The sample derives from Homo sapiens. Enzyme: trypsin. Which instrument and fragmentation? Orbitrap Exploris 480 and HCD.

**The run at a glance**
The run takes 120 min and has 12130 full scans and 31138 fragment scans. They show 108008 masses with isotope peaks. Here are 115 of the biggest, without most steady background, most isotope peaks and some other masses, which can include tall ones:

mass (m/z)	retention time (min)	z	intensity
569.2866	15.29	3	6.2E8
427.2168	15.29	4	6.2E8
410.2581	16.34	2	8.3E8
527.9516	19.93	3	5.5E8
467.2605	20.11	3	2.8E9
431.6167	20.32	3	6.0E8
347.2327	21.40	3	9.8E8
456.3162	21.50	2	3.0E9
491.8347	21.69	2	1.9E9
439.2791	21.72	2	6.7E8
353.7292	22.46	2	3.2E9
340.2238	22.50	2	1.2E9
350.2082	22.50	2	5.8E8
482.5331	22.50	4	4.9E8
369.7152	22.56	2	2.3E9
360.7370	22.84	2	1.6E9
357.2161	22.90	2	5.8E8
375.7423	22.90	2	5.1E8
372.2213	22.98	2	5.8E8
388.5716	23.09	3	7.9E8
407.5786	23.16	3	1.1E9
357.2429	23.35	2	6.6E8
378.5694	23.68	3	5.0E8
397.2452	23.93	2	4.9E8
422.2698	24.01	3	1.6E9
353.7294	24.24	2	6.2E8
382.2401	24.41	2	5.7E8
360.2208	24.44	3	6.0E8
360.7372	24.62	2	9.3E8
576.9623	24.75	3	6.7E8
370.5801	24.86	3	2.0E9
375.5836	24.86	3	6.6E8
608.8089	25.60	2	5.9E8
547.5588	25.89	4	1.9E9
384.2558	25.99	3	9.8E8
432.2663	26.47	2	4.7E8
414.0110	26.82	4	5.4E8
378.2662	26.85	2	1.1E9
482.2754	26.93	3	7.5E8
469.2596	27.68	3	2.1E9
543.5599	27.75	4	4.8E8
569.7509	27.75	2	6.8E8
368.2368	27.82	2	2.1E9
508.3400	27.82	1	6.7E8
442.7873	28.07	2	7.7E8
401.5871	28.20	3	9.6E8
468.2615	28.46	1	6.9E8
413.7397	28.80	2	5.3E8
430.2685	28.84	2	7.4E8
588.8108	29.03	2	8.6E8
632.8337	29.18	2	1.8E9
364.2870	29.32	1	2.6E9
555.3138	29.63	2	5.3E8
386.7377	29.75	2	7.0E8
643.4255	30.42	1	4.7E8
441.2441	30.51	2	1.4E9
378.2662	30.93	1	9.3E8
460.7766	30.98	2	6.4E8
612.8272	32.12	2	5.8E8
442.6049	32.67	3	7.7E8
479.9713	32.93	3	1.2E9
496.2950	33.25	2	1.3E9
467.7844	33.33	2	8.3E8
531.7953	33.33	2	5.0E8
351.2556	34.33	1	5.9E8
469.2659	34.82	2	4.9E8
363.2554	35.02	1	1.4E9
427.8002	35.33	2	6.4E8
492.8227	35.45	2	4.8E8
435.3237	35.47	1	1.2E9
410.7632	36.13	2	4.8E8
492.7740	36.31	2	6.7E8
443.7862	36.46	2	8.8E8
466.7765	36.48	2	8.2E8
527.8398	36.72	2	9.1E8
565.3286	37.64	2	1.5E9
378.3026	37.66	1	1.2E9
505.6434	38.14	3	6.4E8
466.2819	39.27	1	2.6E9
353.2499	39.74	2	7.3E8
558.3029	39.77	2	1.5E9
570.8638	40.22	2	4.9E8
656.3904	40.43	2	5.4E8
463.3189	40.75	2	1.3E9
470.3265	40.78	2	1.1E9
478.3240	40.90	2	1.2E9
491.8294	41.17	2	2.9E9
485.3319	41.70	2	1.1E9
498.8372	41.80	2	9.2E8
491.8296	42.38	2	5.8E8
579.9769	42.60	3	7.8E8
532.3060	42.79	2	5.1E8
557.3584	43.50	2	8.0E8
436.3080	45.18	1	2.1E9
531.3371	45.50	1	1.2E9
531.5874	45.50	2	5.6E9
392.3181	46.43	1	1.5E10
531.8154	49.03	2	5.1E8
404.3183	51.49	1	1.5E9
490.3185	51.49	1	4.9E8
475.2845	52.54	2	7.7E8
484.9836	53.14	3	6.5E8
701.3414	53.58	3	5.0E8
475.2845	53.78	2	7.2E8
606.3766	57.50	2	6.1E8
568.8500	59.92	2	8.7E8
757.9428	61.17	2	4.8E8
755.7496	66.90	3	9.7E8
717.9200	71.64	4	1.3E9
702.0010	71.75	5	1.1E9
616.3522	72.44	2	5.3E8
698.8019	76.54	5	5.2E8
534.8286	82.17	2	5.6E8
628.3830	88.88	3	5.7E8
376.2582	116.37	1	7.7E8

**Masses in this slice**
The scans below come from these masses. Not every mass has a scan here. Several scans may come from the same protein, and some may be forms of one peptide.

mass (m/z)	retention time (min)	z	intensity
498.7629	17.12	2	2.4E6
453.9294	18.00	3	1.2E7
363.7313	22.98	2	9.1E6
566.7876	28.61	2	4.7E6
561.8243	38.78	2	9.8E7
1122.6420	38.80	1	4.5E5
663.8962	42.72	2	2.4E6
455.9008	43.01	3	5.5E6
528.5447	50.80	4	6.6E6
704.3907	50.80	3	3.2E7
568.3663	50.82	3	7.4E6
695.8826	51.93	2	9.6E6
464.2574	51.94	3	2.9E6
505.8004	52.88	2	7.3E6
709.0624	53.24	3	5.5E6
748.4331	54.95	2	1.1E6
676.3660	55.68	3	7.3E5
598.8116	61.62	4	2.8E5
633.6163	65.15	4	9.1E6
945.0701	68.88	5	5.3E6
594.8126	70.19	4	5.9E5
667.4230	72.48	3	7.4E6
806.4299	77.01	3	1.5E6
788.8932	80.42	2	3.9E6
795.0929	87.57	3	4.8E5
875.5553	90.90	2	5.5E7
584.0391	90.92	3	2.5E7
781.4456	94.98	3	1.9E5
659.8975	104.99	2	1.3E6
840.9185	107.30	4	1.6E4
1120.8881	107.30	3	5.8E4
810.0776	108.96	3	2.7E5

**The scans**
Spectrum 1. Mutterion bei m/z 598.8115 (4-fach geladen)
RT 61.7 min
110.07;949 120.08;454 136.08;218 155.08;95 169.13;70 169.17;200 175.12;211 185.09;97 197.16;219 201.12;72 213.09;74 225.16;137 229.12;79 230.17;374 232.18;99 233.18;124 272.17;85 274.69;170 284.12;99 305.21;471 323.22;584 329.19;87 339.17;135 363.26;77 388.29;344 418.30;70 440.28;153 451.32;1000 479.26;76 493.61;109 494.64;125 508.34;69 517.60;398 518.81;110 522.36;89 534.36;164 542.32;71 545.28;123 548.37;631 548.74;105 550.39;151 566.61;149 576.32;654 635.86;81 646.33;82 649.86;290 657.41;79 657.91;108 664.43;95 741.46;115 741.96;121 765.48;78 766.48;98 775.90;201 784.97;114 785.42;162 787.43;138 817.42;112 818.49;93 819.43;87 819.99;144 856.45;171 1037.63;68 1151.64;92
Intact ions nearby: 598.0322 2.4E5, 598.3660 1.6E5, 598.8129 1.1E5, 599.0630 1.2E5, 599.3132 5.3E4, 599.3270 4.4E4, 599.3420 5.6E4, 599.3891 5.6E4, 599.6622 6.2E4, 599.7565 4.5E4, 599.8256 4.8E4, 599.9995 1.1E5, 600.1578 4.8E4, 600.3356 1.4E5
Assigned peaks: imm H at 110.07, imm F at 120.08, y2^2 at 274.69, intact tag at 305.21, y1 at 451.32, b9^3 at 479.26, b10^3 at 517.60, b6^2 at 518.81, y2 at 548.37, b11^3 at 566.61, b7^2 at 576.32, b8^2 at 649.86, b10^2 at 775.90, b7 at 1151.64
Peptide: (+304.21)-RVFITDDFHDM(+15.99)M(+15.99)PK(+304.21), 0.99
From: Endoplasmin (HSP90B1, P14625)

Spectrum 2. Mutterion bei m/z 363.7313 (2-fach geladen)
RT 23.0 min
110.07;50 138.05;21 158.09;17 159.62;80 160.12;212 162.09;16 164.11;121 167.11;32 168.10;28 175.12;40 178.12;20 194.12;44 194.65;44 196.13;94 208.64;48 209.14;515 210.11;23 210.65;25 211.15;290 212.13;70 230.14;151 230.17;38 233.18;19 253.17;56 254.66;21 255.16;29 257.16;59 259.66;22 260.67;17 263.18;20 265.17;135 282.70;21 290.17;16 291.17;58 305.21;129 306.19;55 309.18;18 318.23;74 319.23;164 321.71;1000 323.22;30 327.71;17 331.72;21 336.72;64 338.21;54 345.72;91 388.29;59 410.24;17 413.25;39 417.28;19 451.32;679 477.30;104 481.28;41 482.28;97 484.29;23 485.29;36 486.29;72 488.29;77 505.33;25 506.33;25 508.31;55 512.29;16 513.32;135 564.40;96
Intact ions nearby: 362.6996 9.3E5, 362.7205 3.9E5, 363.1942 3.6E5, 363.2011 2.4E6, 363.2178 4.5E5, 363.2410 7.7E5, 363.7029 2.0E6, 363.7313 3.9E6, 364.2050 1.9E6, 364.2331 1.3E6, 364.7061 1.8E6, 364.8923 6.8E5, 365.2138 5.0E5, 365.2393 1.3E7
Assigned peaks: -
Peptide: no peptide assigned

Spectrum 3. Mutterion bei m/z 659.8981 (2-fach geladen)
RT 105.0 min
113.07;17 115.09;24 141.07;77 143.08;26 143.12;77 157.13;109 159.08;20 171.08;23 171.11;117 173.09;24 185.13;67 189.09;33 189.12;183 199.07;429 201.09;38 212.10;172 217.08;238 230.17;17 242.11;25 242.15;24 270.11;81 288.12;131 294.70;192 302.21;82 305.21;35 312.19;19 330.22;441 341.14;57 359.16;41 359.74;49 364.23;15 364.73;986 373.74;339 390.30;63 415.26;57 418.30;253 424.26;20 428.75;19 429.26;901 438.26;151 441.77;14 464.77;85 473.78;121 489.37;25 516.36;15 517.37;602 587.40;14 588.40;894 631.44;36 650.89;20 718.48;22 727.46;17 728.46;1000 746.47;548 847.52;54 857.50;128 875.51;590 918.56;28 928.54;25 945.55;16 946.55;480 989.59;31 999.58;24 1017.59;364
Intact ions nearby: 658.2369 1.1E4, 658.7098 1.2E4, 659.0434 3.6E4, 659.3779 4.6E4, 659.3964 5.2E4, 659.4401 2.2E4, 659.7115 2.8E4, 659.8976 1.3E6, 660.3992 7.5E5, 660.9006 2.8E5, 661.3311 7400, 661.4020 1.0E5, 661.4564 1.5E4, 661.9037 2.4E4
Assigned peaks: internal AA-CO at 115.09, internal AS-H2O at 141.07, internal AA at 143.08, internal AL-CO at 157.13, internal AS at 159.08, y2-H2O at 171.11, internal Q(+0.98)A-CO at 173.09, internal AL at 185.13, internal SQ(+0.98)-CO at 189.09, y2 at 189.12, internal SQ(+0.98)-H2O at 199.07, internal Q(+0.98)A at 201.09, internal SQ(+0.98) at 217.08, internal VAA at 242.15, internal ASQ(+0.98)-H2O at 270.11, internal ASQ(+0.98) at 288.12, y3 at 302.21, intact tag at 305.21, internal AASQ(+0.98) at 359.16, a1 at 390.30, b1 at 418.30, a2 at 489.37, b2 at 517.37, b3 at 588.40, precursor-H2O^2 at 650.89, a5 at 718.48, b5-H2O at 728.46, b5 at 746.47, a6 at 847.52, b6-H2O at 857.50, b6 at 875.51, a7 at 918.56, b7-H2O at 928.54, b7 at 946.55, a8 at 989.59, b8-H2O at 999.58, b8 at 1017.59
Peptide: (+304.21)-LVAASQ(+0.98)AALGL, 0.99
From: Albumin (ALB, P02768)

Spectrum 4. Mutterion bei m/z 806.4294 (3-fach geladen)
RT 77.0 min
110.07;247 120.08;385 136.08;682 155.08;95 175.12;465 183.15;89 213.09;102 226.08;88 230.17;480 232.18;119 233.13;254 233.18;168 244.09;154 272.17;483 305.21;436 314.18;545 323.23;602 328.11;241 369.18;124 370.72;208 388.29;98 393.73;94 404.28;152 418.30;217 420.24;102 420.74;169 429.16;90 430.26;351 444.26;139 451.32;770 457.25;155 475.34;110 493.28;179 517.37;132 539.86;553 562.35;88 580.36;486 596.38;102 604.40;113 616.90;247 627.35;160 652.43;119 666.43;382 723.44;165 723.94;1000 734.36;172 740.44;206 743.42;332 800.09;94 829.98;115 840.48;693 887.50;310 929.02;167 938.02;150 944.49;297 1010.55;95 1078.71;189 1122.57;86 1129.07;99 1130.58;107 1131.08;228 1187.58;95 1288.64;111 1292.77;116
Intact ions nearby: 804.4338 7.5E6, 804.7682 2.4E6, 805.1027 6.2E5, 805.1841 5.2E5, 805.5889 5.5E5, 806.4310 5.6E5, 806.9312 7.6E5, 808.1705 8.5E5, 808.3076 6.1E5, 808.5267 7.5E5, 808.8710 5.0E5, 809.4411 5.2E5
Assigned peaks: -
Peptide: no peptide assigned

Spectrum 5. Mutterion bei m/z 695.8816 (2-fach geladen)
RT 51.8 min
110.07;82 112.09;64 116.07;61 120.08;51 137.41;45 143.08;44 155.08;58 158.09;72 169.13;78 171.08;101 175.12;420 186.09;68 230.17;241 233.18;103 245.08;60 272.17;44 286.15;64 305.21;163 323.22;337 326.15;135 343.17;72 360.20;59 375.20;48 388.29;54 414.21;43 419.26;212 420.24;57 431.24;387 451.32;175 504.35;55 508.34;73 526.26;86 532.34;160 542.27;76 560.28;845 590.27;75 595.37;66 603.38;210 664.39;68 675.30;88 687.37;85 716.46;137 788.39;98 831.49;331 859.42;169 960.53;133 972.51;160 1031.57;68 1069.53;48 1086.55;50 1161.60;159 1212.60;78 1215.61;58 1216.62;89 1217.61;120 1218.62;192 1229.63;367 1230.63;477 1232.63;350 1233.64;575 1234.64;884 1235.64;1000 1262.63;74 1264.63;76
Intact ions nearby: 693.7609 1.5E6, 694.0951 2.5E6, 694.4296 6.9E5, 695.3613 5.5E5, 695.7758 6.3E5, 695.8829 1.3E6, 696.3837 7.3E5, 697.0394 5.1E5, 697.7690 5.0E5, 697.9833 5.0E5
Assigned peaks: imm R-NH3 at 112.09, y1-NH3 at 158.09, y1 at 175.12, y2-NH3 at 286.15, intact tag at 305.21, y3-NH3 at 343.17, y3 at 360.20, y4-NH3 at 414.21, b1 at 419.26, y4 at 431.24, a2 at 504.35, b2 at 532.34, y5-H2O at 542.27, y5 at 560.28, b3 at 603.38, y6 at 675.30, precursor-NH3^2 at 687.37, b4 at 716.46, y7 at 788.39, b5 at 831.49, y8 at 859.42, b6 at 960.53, y9 at 972.51, b7 at 1031.57
Peptide: (+304.21)-NLALDEAGQR, 0.99
From: Plasma membrane ascorbate-dependent reductase CYBRD1 (CYBRD1, Q53TN4)

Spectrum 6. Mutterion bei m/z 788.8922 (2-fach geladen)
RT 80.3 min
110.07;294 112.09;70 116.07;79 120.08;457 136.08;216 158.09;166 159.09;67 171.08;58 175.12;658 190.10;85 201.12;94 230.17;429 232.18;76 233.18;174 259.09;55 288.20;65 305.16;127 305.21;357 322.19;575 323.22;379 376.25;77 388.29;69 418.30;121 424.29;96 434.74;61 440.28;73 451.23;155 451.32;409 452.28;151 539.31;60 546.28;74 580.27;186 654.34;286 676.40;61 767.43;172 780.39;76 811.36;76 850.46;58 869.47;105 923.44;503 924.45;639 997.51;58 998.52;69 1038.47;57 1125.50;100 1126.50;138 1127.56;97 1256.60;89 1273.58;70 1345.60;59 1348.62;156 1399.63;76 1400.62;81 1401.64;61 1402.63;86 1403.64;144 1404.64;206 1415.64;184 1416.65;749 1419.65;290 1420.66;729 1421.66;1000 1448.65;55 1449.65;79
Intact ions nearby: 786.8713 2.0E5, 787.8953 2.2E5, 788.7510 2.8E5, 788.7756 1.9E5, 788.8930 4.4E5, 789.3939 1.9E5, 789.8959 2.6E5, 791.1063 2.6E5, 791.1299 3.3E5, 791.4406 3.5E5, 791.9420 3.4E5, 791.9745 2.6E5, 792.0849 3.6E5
Assigned peaks: imm R-NH3 at 112.09, imm F at 120.08, y1-NH3 at 158.09, y1 at 175.12, y2-NH3 at 305.16, intact tag at 305.21, y2 at 322.19, a1 at 424.29, y3 at 451.23, b1 at 452.28, b2 at 539.31, y4 at 580.27, b3 at 654.34, b4 at 767.43, b5-H2O at 850.46, y7 at 923.44, b6 at 997.51, b6 13C at 998.52, y8 at 1038.47, y9 at 1125.50, y9 13C at 1126.50
Peptide: (+304.21)-FSDLTEEEFR, 0.99
From: Cathepsin F (CTSF, Q9UBX1)

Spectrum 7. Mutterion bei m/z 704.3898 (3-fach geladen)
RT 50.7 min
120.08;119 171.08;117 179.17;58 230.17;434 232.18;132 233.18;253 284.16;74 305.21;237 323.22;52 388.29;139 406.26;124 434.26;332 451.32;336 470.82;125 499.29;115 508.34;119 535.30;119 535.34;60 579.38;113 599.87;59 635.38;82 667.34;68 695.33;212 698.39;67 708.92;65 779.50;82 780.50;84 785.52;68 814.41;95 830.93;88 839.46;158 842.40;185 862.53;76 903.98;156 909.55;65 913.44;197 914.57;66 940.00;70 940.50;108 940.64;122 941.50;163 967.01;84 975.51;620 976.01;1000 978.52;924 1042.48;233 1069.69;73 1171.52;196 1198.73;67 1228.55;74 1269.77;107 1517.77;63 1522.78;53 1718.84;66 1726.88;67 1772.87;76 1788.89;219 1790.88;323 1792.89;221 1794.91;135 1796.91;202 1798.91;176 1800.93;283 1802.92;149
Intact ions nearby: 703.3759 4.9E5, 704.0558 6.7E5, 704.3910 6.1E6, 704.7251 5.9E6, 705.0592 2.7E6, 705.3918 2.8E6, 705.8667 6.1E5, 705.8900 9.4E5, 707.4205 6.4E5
Assigned peaks: imm F at 120.08, intact tag at 305.21, a1 at 406.26, b1 at 434.26, y1 at 451.32, y3^2 at 470.82, b2 at 535.30, y4^2 at 535.34, y5^2 at 599.87, y6^2 at 635.38, a3 at 667.34, b3 at 695.33, precursor-H2O^3 at 698.39, y7^2 at 708.92, a4 at 814.41, b9^2 at 830.93, y9^2 at 839.46, b4 at 842.40, b5 at 913.44, y3 at 940.64, b6 at 1042.48, y4 at 1069.69, b7 at 1171.52, y5 at 1198.73, b8 at 1228.55, y6 at 1269.77
Peptide: (+304.21)-ETC(+57.02)FAEEGK(+304.21)K(+304.21), 0.99
From: Albumin (ALB, P02768)

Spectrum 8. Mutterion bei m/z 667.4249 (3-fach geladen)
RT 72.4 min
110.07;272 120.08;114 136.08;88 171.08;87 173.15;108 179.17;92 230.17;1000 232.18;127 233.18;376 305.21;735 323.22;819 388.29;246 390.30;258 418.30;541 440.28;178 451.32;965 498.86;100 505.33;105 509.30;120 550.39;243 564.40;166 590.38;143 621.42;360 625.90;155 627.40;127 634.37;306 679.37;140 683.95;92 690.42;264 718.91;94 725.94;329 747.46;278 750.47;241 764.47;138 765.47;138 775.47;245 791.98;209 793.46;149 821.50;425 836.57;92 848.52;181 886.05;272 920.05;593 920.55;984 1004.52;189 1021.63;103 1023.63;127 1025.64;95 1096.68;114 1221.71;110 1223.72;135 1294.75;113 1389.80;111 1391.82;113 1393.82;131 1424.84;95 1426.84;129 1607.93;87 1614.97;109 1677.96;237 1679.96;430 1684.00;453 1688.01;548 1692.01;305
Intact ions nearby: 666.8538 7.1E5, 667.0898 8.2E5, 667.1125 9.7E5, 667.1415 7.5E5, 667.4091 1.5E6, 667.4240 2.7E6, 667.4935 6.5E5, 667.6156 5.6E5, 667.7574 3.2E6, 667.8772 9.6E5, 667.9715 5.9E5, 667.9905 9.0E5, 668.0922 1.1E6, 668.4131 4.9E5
Assigned peaks: intact tag at 305.21, a1 at 390.30, b1 at 418.30, y1 at 451.32, b2 at 505.33, y2 at 550.39, b5^2 at 590.38, y3 at 621.42, b6^2 at 625.90, y6^2 at 627.40, b3 at 634.37, y7^2 at 683.95, b7^2 at 690.42, b8^2 at 725.94, b4 at 747.46, y4 at 750.47, b9^2 at 775.47, y9^2 at 791.98, y5 at 821.50
Peptide: (+304.21)-ISELK(+304.21)AEAVK(+304.21), 0.99
From: Insulin-like growth factor-binding protein 5 (IGFBP5, P24593)

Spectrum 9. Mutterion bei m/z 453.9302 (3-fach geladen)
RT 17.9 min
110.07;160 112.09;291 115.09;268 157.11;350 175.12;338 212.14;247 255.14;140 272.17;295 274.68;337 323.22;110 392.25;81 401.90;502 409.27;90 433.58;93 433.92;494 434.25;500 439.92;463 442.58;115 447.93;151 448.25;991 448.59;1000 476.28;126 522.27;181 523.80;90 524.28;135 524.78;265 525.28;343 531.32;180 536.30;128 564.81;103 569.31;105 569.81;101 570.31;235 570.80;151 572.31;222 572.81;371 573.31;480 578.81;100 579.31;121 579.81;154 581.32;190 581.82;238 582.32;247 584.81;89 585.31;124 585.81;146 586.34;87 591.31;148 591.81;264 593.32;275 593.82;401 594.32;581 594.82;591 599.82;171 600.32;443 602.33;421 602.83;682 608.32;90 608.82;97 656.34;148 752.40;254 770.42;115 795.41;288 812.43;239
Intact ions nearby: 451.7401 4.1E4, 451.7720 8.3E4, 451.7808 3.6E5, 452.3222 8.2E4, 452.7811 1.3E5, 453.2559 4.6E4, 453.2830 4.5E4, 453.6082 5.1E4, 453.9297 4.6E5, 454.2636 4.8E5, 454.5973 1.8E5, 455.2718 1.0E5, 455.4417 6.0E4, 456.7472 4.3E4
Assigned peaks: imm R-NH3 at 112.09, y1-H2O at 157.11, y1 at 175.12, y2-NH3 at 255.14, y2 at 272.17, b2^2 at 274.68, b1 at 392.25, precursor-H2O^3 at 447.93, precursor-NH3^3 at 448.25, precursor-NH3^3 13C at 448.59, b2-NH3 at 531.32, b7-NH3^2 at 536.30, y5-NH3 at 569.31, y5 at 586.34, y7-NH3 at 795.41, y7 at 812.43
Peptide: (+304.21)-SRPETGRPR, 0.80; another sequence or form, 0.20

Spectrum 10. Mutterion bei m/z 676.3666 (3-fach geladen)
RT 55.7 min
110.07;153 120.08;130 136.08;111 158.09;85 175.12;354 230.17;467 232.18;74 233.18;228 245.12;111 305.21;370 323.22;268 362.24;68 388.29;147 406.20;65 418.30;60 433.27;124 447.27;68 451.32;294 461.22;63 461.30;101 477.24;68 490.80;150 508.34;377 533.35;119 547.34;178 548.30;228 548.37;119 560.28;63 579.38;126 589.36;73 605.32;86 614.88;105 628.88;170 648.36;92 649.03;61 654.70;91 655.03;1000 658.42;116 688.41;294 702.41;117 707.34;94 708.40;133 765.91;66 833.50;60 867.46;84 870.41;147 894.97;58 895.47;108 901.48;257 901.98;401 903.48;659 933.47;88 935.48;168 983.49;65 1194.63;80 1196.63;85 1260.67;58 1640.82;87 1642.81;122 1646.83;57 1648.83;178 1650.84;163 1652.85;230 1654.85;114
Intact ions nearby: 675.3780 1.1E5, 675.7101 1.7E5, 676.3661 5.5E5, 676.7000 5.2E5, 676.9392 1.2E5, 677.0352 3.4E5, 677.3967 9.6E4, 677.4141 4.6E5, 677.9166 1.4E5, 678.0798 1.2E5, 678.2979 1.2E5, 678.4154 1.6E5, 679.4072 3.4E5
Assigned peaks: imm F at 120.08, imm Y at 136.08, y1-NH3 at 158.09, y1 at 175.12, y2-NH3 at 245.12, intact tag at 305.21, y4 at 406.20, b1 at 433.27, y5 at 477.24, b3^2 at 490.80, b4^2 at 547.34, b2 at 548.30, y6-CH4SO at 560.28, b5^2 at 628.88, precursor-CH4SO^3 at 655.03, b6^2 at 702.41, y7-CH4SO at 707.34, y8-CH4SO at 870.41, y9-CH4SO at 983.49
Peptide: (+304.21)-QDK(+304.21)IYFM(+15.99)AGSSR, 0.99
From: Endoplasmin (HSP90B1, P14625)

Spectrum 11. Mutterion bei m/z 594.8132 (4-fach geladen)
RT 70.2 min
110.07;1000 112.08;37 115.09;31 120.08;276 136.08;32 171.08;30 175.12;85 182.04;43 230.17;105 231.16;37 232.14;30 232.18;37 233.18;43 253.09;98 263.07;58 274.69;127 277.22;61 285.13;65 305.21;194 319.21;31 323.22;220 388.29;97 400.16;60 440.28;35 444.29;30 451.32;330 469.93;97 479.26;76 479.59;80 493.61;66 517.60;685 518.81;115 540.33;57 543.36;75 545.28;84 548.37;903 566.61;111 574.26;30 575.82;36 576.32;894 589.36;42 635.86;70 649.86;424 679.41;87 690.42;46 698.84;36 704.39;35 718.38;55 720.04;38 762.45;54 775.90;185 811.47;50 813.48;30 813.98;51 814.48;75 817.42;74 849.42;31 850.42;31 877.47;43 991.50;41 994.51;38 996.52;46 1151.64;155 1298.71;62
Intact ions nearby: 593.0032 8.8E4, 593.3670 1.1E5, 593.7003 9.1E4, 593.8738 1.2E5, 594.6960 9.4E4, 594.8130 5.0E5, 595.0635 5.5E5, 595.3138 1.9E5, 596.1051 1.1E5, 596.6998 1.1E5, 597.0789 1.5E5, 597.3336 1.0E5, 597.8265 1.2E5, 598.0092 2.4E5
Relative to scan 1, this peptide measures about 15.99 Da lighter. Shared peaks include scan 1's b8^2, b9^3, b10^2, b10^3, b11^3, y1, y2 and y2^2.
Assigned peaks: imm H at 110.07, imm F at 120.08, b1^2 at 231.16, internal HD at 253.09, internal DM(+15.99) at 263.07, y2^2 at 274.69, internal FH at 285.13, intact tag at 305.21, internal DFH at 400.16, y1 at 451.32, b9^3 at 479.26, b9^3 13C at 479.59, b10^3 at 517.60, b6^2 at 518.81, b2-NH3 at 543.36, y2 at 548.37, b11^3 at 566.61, b7^2 at 576.32, b8^2 at 649.86, y3 at 679.41, b3-NH3 at 690.42, b9^2 at 718.38, y4-CH4SO at 762.45, b10^2 at 775.90, b11^2 at 849.42, y5-CH4SO at 877.47, b7 at 1151.64, b8 at 1298.71
Peptide: (+304.21)-RVFITDDFHDM(+15.99)MPK(+304.21), 0.98
From: Endoplasmin (HSP90B1, P14625)

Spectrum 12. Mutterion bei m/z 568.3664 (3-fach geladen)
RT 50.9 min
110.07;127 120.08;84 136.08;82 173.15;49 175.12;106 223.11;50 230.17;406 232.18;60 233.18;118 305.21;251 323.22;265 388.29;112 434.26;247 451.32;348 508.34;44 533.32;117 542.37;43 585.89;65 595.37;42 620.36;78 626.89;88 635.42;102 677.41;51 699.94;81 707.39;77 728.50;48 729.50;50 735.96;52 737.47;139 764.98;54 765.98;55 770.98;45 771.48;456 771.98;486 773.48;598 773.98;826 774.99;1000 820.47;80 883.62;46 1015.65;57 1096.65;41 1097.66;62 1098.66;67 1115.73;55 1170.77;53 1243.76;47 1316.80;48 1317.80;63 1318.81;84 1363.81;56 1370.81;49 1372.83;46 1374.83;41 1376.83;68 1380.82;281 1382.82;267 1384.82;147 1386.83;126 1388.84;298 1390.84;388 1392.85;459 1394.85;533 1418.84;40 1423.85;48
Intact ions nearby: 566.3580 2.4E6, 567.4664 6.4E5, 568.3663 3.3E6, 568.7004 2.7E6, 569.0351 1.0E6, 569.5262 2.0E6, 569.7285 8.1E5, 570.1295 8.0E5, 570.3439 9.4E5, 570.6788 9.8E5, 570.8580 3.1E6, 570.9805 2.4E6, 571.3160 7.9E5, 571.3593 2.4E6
Assigned peaks: intact tag at 305.21, y1 at 451.32, b2 at 533.32, y4^2 at 542.37, y5^2 at 585.89, b3 at 620.36, b6^2 at 626.89, b4 at 707.39, b5 at 820.47, y2 at 883.62, y5 at 1170.77
Peptide: (+304.21)-LDSSLK(+304.21)K(+304.21), 0.90
From: Regulator of nonsense transcripts 2 (UPF2, Q9HAU5)

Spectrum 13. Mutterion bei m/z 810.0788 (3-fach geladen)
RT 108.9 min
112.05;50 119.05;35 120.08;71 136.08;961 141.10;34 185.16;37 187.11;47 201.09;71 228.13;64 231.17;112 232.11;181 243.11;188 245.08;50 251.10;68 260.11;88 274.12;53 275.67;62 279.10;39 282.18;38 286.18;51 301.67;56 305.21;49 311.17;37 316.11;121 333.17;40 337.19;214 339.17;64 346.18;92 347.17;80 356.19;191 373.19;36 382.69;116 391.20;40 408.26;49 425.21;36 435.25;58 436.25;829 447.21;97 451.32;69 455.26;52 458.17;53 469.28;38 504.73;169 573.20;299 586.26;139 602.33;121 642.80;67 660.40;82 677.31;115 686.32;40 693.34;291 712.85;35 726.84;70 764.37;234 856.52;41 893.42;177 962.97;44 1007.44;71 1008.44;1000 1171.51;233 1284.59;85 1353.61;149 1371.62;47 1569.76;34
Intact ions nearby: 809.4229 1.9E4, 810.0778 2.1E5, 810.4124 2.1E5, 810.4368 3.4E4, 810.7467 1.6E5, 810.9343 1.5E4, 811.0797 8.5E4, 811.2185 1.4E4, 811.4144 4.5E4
Assigned peaks: imm Y at 136.08, internal SV at 187.11, internal AE at 201.09, internal LN at 228.13, y2 at 231.17, internal C(+57.02)V-CO at 232.11, internal NQ at 243.11, internal ED at 245.08, internal DY-CO at 251.10, internal C(+57.02)V at 260.11, internal LC(+57.02) at 274.12, internal DY at 279.10, internal SVV at 286.18, intact tag at 305.21, internal AED at 316.11, internal LNQ at 356.19, y3-H2O at 373.19, y3 at 391.20, a1 at 408.26, b1 at 436.25, internal VLNQ at 455.26, internal PC(+57.02)AE at 458.17, internal LNQL at 469.28, internal PC(+57.02)AED at 573.20, b3 at 693.34, b4 at 764.37, b5 at 893.42, b6 at 1008.44, b7 at 1171.51, b8 at 1284.59, b9-H2O at 1353.61, b9 at 1371.62, b11 at 1569.76
Peptide: (+304.21)-MPC(+57.02)AEDYLSVVLNQLC(+57.02)VL, 0.99
From: Albumin (ALB, P02768)

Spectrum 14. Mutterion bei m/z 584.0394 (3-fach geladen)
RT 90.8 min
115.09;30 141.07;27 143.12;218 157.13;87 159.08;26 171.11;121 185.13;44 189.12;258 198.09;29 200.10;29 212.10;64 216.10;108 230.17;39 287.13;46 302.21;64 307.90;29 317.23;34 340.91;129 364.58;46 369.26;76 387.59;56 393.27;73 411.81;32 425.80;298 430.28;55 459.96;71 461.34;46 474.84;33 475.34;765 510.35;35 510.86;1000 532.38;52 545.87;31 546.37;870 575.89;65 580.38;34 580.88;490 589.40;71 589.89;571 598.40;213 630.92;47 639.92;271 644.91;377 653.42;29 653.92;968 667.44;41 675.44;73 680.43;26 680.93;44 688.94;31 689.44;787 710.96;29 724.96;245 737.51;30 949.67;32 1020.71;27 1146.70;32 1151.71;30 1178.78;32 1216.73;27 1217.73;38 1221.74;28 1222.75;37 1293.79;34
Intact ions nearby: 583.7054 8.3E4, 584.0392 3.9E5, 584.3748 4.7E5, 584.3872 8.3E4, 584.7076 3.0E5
Assigned peaks: internal AS-H2O at 141.07, internal AL-CO at 157.13, internal AS at 159.08, y2-H2O at 171.11, internal AL at 185.13, y2 at 189.12, internal SQ-H2O at 198.09, internal QA at 200.10, internal SQ at 216.10, internal ASQ at 287.13, y3 at 302.21, b1^2 at 369.26, b2^2 at 425.80, b3^2 at 475.34, b4^2 at 510.86, b5^2 at 546.37, b6-H2O^2 at 580.88, b6^2 at 589.89, b7-H2O^2 at 644.91, b7^2 at 653.92, b8-H2O^2 at 680.43, b8-NH3^2 at 680.93, b8^2 at 689.44, b9^2 at 724.96, b1 at 737.51, b3 at 949.67, b4 at 1020.71, b6 at 1178.78
Peptide: (+304.21)-K(+304.21)LVAASQAALGL, 0.99
From: Albumin (ALB, P02768)

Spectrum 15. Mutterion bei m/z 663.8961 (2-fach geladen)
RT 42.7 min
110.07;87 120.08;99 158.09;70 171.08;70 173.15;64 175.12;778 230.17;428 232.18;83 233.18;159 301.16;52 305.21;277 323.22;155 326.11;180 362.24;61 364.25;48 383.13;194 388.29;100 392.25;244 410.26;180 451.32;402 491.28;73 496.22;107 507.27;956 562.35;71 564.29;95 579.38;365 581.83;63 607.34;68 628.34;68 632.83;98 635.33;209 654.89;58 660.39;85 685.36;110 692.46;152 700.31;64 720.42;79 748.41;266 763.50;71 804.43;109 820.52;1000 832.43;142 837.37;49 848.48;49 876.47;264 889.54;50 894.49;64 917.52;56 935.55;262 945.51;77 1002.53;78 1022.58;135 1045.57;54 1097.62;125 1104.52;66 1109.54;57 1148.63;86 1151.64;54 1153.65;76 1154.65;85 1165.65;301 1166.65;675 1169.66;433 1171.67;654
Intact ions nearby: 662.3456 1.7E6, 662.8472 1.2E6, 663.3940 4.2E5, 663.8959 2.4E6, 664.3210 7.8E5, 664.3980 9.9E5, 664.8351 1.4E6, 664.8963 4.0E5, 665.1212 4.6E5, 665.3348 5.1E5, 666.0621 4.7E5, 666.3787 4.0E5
Assigned peaks: intact tag at 305.21, a1 at 364.25, b1 at 392.25, y1 at 451.32, b2 at 507.27, y2-NH3 at 562.35, b3 at 564.29, y2 at 579.38, a4 at 607.34, b4 at 635.33, precursor-H2O^2 at 654.89, y3 at 692.46, a5 at 720.42, b5 at 748.41, y4 at 763.50, y5 at 820.52, a6 at 848.48, b6 at 876.47, y6 at 935.55
Peptide: (+304.21)-SN(+0.98)GAIQK(+304.21), 0.99
From: General vesicular transport factor p115 (USO1, O60763)

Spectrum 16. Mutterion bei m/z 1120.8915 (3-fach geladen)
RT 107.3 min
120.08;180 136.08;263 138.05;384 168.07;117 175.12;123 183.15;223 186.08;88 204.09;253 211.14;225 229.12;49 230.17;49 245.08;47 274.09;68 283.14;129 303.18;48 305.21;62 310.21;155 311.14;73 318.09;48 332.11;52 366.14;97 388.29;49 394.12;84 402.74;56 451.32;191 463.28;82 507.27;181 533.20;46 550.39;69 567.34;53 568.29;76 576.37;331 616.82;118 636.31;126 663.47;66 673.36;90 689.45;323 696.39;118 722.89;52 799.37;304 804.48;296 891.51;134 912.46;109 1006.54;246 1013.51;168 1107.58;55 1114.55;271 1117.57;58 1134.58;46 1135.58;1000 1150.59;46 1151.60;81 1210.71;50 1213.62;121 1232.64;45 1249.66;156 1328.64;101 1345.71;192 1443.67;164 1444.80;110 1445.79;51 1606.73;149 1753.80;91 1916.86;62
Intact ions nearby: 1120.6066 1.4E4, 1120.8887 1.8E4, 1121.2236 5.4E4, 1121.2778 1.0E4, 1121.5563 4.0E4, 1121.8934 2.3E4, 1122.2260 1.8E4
Assigned peaks: imm F at 120.08, imm Y at 136.08, y1 at 175.12, internal PL-CO at 183.15, internal PL at 211.14, internal LD at 229.12, internal DE at 245.08, internal YF-CO at 283.14, y2 at 303.18, intact tag at 305.21, internal PLV at 310.21, internal YF at 311.14, internal DSD at 318.09, internal SDE at 332.11, internal YDD at 394.12, b2 at 463.28, y4 at 507.27, b3 at 576.37, y5 at 636.31, b4 at 689.45, y6 at 799.37, b5 at 804.48, b6 at 891.51, y7 at 912.46, b7 at 1006.54, y8 at 1013.51, a8 at 1107.58, y9 at 1114.55, b8-H2O at 1117.57, b8 at 1135.58, y10 at 1213.62, b9 at 1232.64, y11 at 1328.64, b10 at 1345.71, y12 at 1443.67, y13 at 1606.73, y14 at 1753.80, y15 at 1916.86
Peptide: (+304.21)-SALLDSDEPLVYFYDDVTTLYEGFQR, 0.90
From: Long-chain-fatty-acid--CoA ligase 1 (ACSL1, P33121)

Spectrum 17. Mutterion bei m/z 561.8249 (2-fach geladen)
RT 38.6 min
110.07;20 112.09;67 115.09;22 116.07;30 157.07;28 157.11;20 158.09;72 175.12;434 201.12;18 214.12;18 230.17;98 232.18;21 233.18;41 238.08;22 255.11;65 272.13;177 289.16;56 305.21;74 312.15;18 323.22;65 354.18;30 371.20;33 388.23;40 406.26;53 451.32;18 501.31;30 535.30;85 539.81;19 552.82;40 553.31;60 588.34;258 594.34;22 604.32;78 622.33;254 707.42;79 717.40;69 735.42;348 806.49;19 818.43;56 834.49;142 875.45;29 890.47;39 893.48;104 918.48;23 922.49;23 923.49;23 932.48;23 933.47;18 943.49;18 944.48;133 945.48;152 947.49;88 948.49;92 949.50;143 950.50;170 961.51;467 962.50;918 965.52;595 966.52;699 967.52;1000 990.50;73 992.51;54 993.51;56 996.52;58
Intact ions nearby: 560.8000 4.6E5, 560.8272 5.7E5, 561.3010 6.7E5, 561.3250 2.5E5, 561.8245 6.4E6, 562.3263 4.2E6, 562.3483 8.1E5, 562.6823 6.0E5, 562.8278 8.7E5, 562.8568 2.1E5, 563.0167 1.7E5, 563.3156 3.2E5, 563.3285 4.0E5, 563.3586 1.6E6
Assigned peaks: imm R-NH3 at 112.09, y1-H2O at 157.11, y1-NH3 at 158.09, y1 at 175.12, y2-NH3 at 272.13, y2 at 289.16, intact tag at 305.21, y3-NH3 at 371.20, y3 at 388.23, b1 at 406.26, y4 at 501.31, b2 at 535.30, precursor-H2O^2 at 552.82, precursor-NH3^2 at 553.31, y5 at 588.34, a3 at 594.34, b3-H2O at 604.32, b3 at 622.33, a4 at 707.42, b4 at 735.42, a5 at 806.49, b5 at 834.49
Peptide: (+304.21)-TESLVNR, 0.99
From: Albumin (ALB, P02768)

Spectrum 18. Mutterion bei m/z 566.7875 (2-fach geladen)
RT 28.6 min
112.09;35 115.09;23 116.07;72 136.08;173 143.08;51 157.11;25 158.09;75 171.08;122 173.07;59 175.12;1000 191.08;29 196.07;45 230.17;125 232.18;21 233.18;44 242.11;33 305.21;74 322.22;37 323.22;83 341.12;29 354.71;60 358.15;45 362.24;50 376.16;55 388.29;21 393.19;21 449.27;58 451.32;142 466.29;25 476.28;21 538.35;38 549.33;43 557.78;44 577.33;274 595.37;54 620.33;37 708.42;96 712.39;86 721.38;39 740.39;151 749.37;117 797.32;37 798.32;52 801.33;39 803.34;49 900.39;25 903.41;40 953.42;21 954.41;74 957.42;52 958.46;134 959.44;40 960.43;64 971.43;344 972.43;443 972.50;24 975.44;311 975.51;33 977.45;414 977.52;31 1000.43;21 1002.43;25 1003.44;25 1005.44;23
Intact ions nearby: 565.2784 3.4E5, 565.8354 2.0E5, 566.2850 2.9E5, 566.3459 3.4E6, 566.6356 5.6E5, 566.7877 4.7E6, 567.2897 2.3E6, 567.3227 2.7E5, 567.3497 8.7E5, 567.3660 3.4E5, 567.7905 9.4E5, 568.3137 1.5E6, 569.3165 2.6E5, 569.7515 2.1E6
Assigned peaks: -
Peptide: not identified

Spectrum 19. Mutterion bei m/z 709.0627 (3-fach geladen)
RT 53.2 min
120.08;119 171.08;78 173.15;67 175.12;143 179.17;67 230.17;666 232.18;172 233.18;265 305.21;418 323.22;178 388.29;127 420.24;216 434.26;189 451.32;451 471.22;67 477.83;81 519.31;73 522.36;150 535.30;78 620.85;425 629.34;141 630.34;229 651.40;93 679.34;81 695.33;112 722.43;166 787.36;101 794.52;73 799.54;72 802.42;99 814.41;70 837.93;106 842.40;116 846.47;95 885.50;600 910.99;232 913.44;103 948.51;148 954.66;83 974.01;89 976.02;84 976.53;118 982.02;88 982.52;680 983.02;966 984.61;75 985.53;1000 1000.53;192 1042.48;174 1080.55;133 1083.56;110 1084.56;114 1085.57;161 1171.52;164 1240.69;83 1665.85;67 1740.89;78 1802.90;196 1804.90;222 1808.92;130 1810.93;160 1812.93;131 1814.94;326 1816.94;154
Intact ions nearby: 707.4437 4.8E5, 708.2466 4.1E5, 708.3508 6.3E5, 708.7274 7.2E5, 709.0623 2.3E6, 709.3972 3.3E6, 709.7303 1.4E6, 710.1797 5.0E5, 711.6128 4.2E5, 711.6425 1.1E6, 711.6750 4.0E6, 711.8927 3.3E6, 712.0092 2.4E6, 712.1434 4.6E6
Assigned peaks: -
Peptide: not identified

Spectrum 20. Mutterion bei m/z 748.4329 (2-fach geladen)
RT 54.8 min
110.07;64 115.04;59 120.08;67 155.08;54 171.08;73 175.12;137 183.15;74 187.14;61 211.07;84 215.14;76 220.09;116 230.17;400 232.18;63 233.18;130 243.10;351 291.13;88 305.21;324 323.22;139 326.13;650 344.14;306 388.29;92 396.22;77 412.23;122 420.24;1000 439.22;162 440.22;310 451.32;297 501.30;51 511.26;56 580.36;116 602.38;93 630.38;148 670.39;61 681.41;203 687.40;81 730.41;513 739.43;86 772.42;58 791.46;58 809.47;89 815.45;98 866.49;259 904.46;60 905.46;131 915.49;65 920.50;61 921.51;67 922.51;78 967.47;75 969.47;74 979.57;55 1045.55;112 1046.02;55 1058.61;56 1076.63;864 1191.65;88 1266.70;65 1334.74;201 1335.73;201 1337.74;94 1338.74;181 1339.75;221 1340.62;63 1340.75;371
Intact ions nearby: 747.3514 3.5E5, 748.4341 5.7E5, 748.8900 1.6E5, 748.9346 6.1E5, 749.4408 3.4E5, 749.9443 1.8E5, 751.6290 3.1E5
Assigned peaks: intact tag at 305.21, internal PLGQ at 396.22, b1 at 420.24, y1 at 451.32, y2 at 580.36, a3 at 602.38, b3 at 630.38, y3 at 681.41, b4 at 687.40, precursor-H2O^2 at 739.43, y4-H2O at 791.46, y4 at 809.47, b5 at 815.45, y5 at 866.49, y6 at 979.57, b7 at 1045.55, y7-H2O at 1058.61, y7 at 1076.63
Peptide: (+304.21)-DPLGQTEK(+304.21), 0.99
From: Olfactomedin-like protein 3 (OLFML3, Q9NRN5)

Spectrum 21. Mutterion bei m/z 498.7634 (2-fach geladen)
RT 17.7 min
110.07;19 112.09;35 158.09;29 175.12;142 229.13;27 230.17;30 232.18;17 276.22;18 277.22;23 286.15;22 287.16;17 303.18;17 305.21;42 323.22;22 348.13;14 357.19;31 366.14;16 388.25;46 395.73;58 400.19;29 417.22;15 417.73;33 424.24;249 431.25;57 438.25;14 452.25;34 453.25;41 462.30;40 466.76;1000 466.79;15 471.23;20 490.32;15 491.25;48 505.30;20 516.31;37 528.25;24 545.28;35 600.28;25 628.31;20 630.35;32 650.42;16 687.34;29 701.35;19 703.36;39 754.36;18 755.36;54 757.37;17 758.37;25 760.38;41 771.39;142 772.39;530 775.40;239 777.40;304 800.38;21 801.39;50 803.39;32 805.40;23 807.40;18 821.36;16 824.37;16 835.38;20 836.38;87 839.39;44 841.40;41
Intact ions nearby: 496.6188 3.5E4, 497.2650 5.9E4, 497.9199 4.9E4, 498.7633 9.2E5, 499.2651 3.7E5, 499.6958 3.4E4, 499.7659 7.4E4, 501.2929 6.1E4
Assigned peaks: -
Peptide: no confident match

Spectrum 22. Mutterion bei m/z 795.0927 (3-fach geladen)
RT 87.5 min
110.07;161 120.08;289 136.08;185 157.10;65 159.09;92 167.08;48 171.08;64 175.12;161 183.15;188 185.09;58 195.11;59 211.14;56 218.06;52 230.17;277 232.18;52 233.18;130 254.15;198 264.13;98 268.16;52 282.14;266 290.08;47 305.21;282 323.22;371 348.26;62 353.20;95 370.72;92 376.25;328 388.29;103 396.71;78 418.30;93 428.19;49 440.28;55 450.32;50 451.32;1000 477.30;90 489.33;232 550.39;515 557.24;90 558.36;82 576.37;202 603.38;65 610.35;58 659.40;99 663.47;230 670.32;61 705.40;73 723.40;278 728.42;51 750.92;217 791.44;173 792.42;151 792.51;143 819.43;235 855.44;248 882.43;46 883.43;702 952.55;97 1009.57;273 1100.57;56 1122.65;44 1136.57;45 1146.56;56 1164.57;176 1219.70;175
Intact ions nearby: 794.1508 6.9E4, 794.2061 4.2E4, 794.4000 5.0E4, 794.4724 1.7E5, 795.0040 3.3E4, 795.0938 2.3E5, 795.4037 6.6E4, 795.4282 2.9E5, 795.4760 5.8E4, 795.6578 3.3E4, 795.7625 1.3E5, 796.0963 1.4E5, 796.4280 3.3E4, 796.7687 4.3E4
Assigned peaks: internal PS-CO at 157.10, internal PS-H2O at 167.08, internal PL-CO at 183.15, internal PS at 185.09, internal PP at 195.11, internal PL at 211.14, internal GC(+57.02) at 218.06, internal PPS-H2O at 264.13, internal PLG at 268.16, internal PPS at 282.14, internal C(+57.02)E at 290.08, intact tag at 305.21, a1 at 348.26, b1 at 376.25, internal PLGC(+57.02) at 428.19, y1 at 451.32, b2 at 489.33, y2 at 550.39, internal PLGC(+57.02)E at 557.24, b3-H2O at 558.36, b3 at 576.37, y8^2 at 610.35, b4-CH4SO at 659.40, y3 at 663.47, internal PLGC(+57.02)EL at 670.32, b4-H2O at 705.40, b4 at 723.40, y11^2 at 750.92, y4 at 792.51, b5-CH4SO at 819.43, a5 at 855.44, b5 at 883.43, y5 at 952.55, y6 at 1009.57, b8-CH4SO at 1100.57, y7 at 1122.65, a8 at 1136.57, b8-H2O at 1146.56, b8 at 1164.57, y8 at 1219.70
Peptide: (+304.21)-ALSM(+15.99)C(+57.02)PPSPLGC(+57.02)ELVK(+304.21), 0.99
From: Insulin-like growth factor-binding protein 5 (IGFBP5, P24593)

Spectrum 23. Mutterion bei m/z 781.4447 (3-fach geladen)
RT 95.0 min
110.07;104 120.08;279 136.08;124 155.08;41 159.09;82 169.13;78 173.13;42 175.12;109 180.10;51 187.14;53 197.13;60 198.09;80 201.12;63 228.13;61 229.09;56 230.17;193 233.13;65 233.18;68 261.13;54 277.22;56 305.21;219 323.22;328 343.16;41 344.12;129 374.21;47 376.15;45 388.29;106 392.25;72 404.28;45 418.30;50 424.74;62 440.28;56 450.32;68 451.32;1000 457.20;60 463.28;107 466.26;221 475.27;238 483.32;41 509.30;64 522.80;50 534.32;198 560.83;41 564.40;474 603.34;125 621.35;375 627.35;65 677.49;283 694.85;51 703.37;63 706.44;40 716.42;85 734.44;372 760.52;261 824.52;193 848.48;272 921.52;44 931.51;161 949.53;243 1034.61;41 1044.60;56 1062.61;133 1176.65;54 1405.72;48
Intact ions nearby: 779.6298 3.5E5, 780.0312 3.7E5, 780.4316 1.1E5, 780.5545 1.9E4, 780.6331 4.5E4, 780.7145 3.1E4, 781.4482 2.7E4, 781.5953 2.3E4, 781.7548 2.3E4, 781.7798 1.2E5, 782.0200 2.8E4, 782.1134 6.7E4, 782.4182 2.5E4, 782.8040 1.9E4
Assigned peaks: -
Peptide: unknown

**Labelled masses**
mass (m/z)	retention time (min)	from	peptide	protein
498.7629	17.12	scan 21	unknown	-
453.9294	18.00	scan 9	(+304.21)-SRPETGRPR (uncertain)	-
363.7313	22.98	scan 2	unknown	-
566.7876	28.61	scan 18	unknown	-
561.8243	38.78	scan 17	(+304.21)-TESLVNR	ALB
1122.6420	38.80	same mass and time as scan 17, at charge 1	(+304.21)-TESLVNR	ALB
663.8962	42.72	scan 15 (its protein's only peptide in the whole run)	(+304.21)-SN(+0.98)GAIQK(+304.21)	USO1 (rests on one peptide)
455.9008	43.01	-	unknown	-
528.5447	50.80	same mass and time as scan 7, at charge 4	(+304.21)-ETC(+57.02)FAEEGK(+304.21)K(+304.21)	ALB
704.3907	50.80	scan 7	(+304.21)-ETC(+57.02)FAEEGK(+304.21)K(+304.21)	ALB
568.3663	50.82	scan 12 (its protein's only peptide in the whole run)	(+304.21)-LDSSLK(+304.21)K(+304.21)	UPF2 (rests on one peptide)
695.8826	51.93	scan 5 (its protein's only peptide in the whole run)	(+304.21)-NLALDEAGQR	CYBRD1 (rests on one peptide)
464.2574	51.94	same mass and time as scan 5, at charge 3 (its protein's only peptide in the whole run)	(+304.21)-NLALDEAGQR	CYBRD1 (rests on one peptide)
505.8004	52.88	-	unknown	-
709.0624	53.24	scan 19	unknown	-
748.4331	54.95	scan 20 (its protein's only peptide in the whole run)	(+304.21)-DPLGQTEK(+304.21)	OLFML3 (rests on one peptide)
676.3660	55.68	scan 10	(+304.21)-QDK(+304.21)IYFM(+15.99)AGSSR	HSP90B1
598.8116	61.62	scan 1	(+304.21)-RVFITDDFHDM(+15.99)M(+15.99)PK(+304.21)	HSP90B1
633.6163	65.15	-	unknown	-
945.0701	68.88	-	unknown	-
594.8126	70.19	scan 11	(+304.21)-RVFITDDFHDM(+15.99)MPK(+304.21)	HSP90B1
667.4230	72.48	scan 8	(+304.21)-ISELK(+304.21)AEAVK(+304.21)	IGFBP5
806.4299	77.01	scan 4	unknown	-
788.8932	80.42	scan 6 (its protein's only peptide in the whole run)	(+304.21)-FSDLTEEEFR	CTSF (rests on one peptide)
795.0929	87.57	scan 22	(+304.21)-ALSM(+15.99)C(+57.02)PPSPLGC(+57.02)ELVK(+304.21)	IGFBP5
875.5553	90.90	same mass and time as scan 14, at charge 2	(+304.21)-K(+304.21)LVAASQAALGL	ALB
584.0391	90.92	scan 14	(+304.21)-K(+304.21)LVAASQAALGL	ALB
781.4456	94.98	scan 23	unknown	-
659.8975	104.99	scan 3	(+304.21)-LVAASQ(+0.98)AALGL	ALB
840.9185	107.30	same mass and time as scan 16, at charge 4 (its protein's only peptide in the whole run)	(+304.21)-SALLDSDEPLVYFYDDVTTLYEGFQR	ACSL1 (rests on one peptide)
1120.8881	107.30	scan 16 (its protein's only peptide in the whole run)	(+304.21)-SALLDSDEPLVYFYDDVTTLYEGFQR	ACSL1 (rests on one peptide)
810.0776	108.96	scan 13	(+304.21)-MPC(+57.02)AEDYLSVVLNQLC(+57.02)VL	ALB

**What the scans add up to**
- Scans 1, 10 and 11: 2 peptides of Endoplasmin (HSP90B1, P14625). These scans cover residues 415-428 and 535-546 of its 803 residues.
- Scans 3, 7, 13, 14 and 17: 5 peptides of Albumin (ALB, P02768). These scans cover residues 470-487, 502-508 and 589-609 of its 609 residues.
- Scans 8 and 22: 2 peptides of Insulin-like growth factor-binding protein 5 (IGFBP5, P24593). These scans cover residues 34-49 and 144-153 of its 272 residues.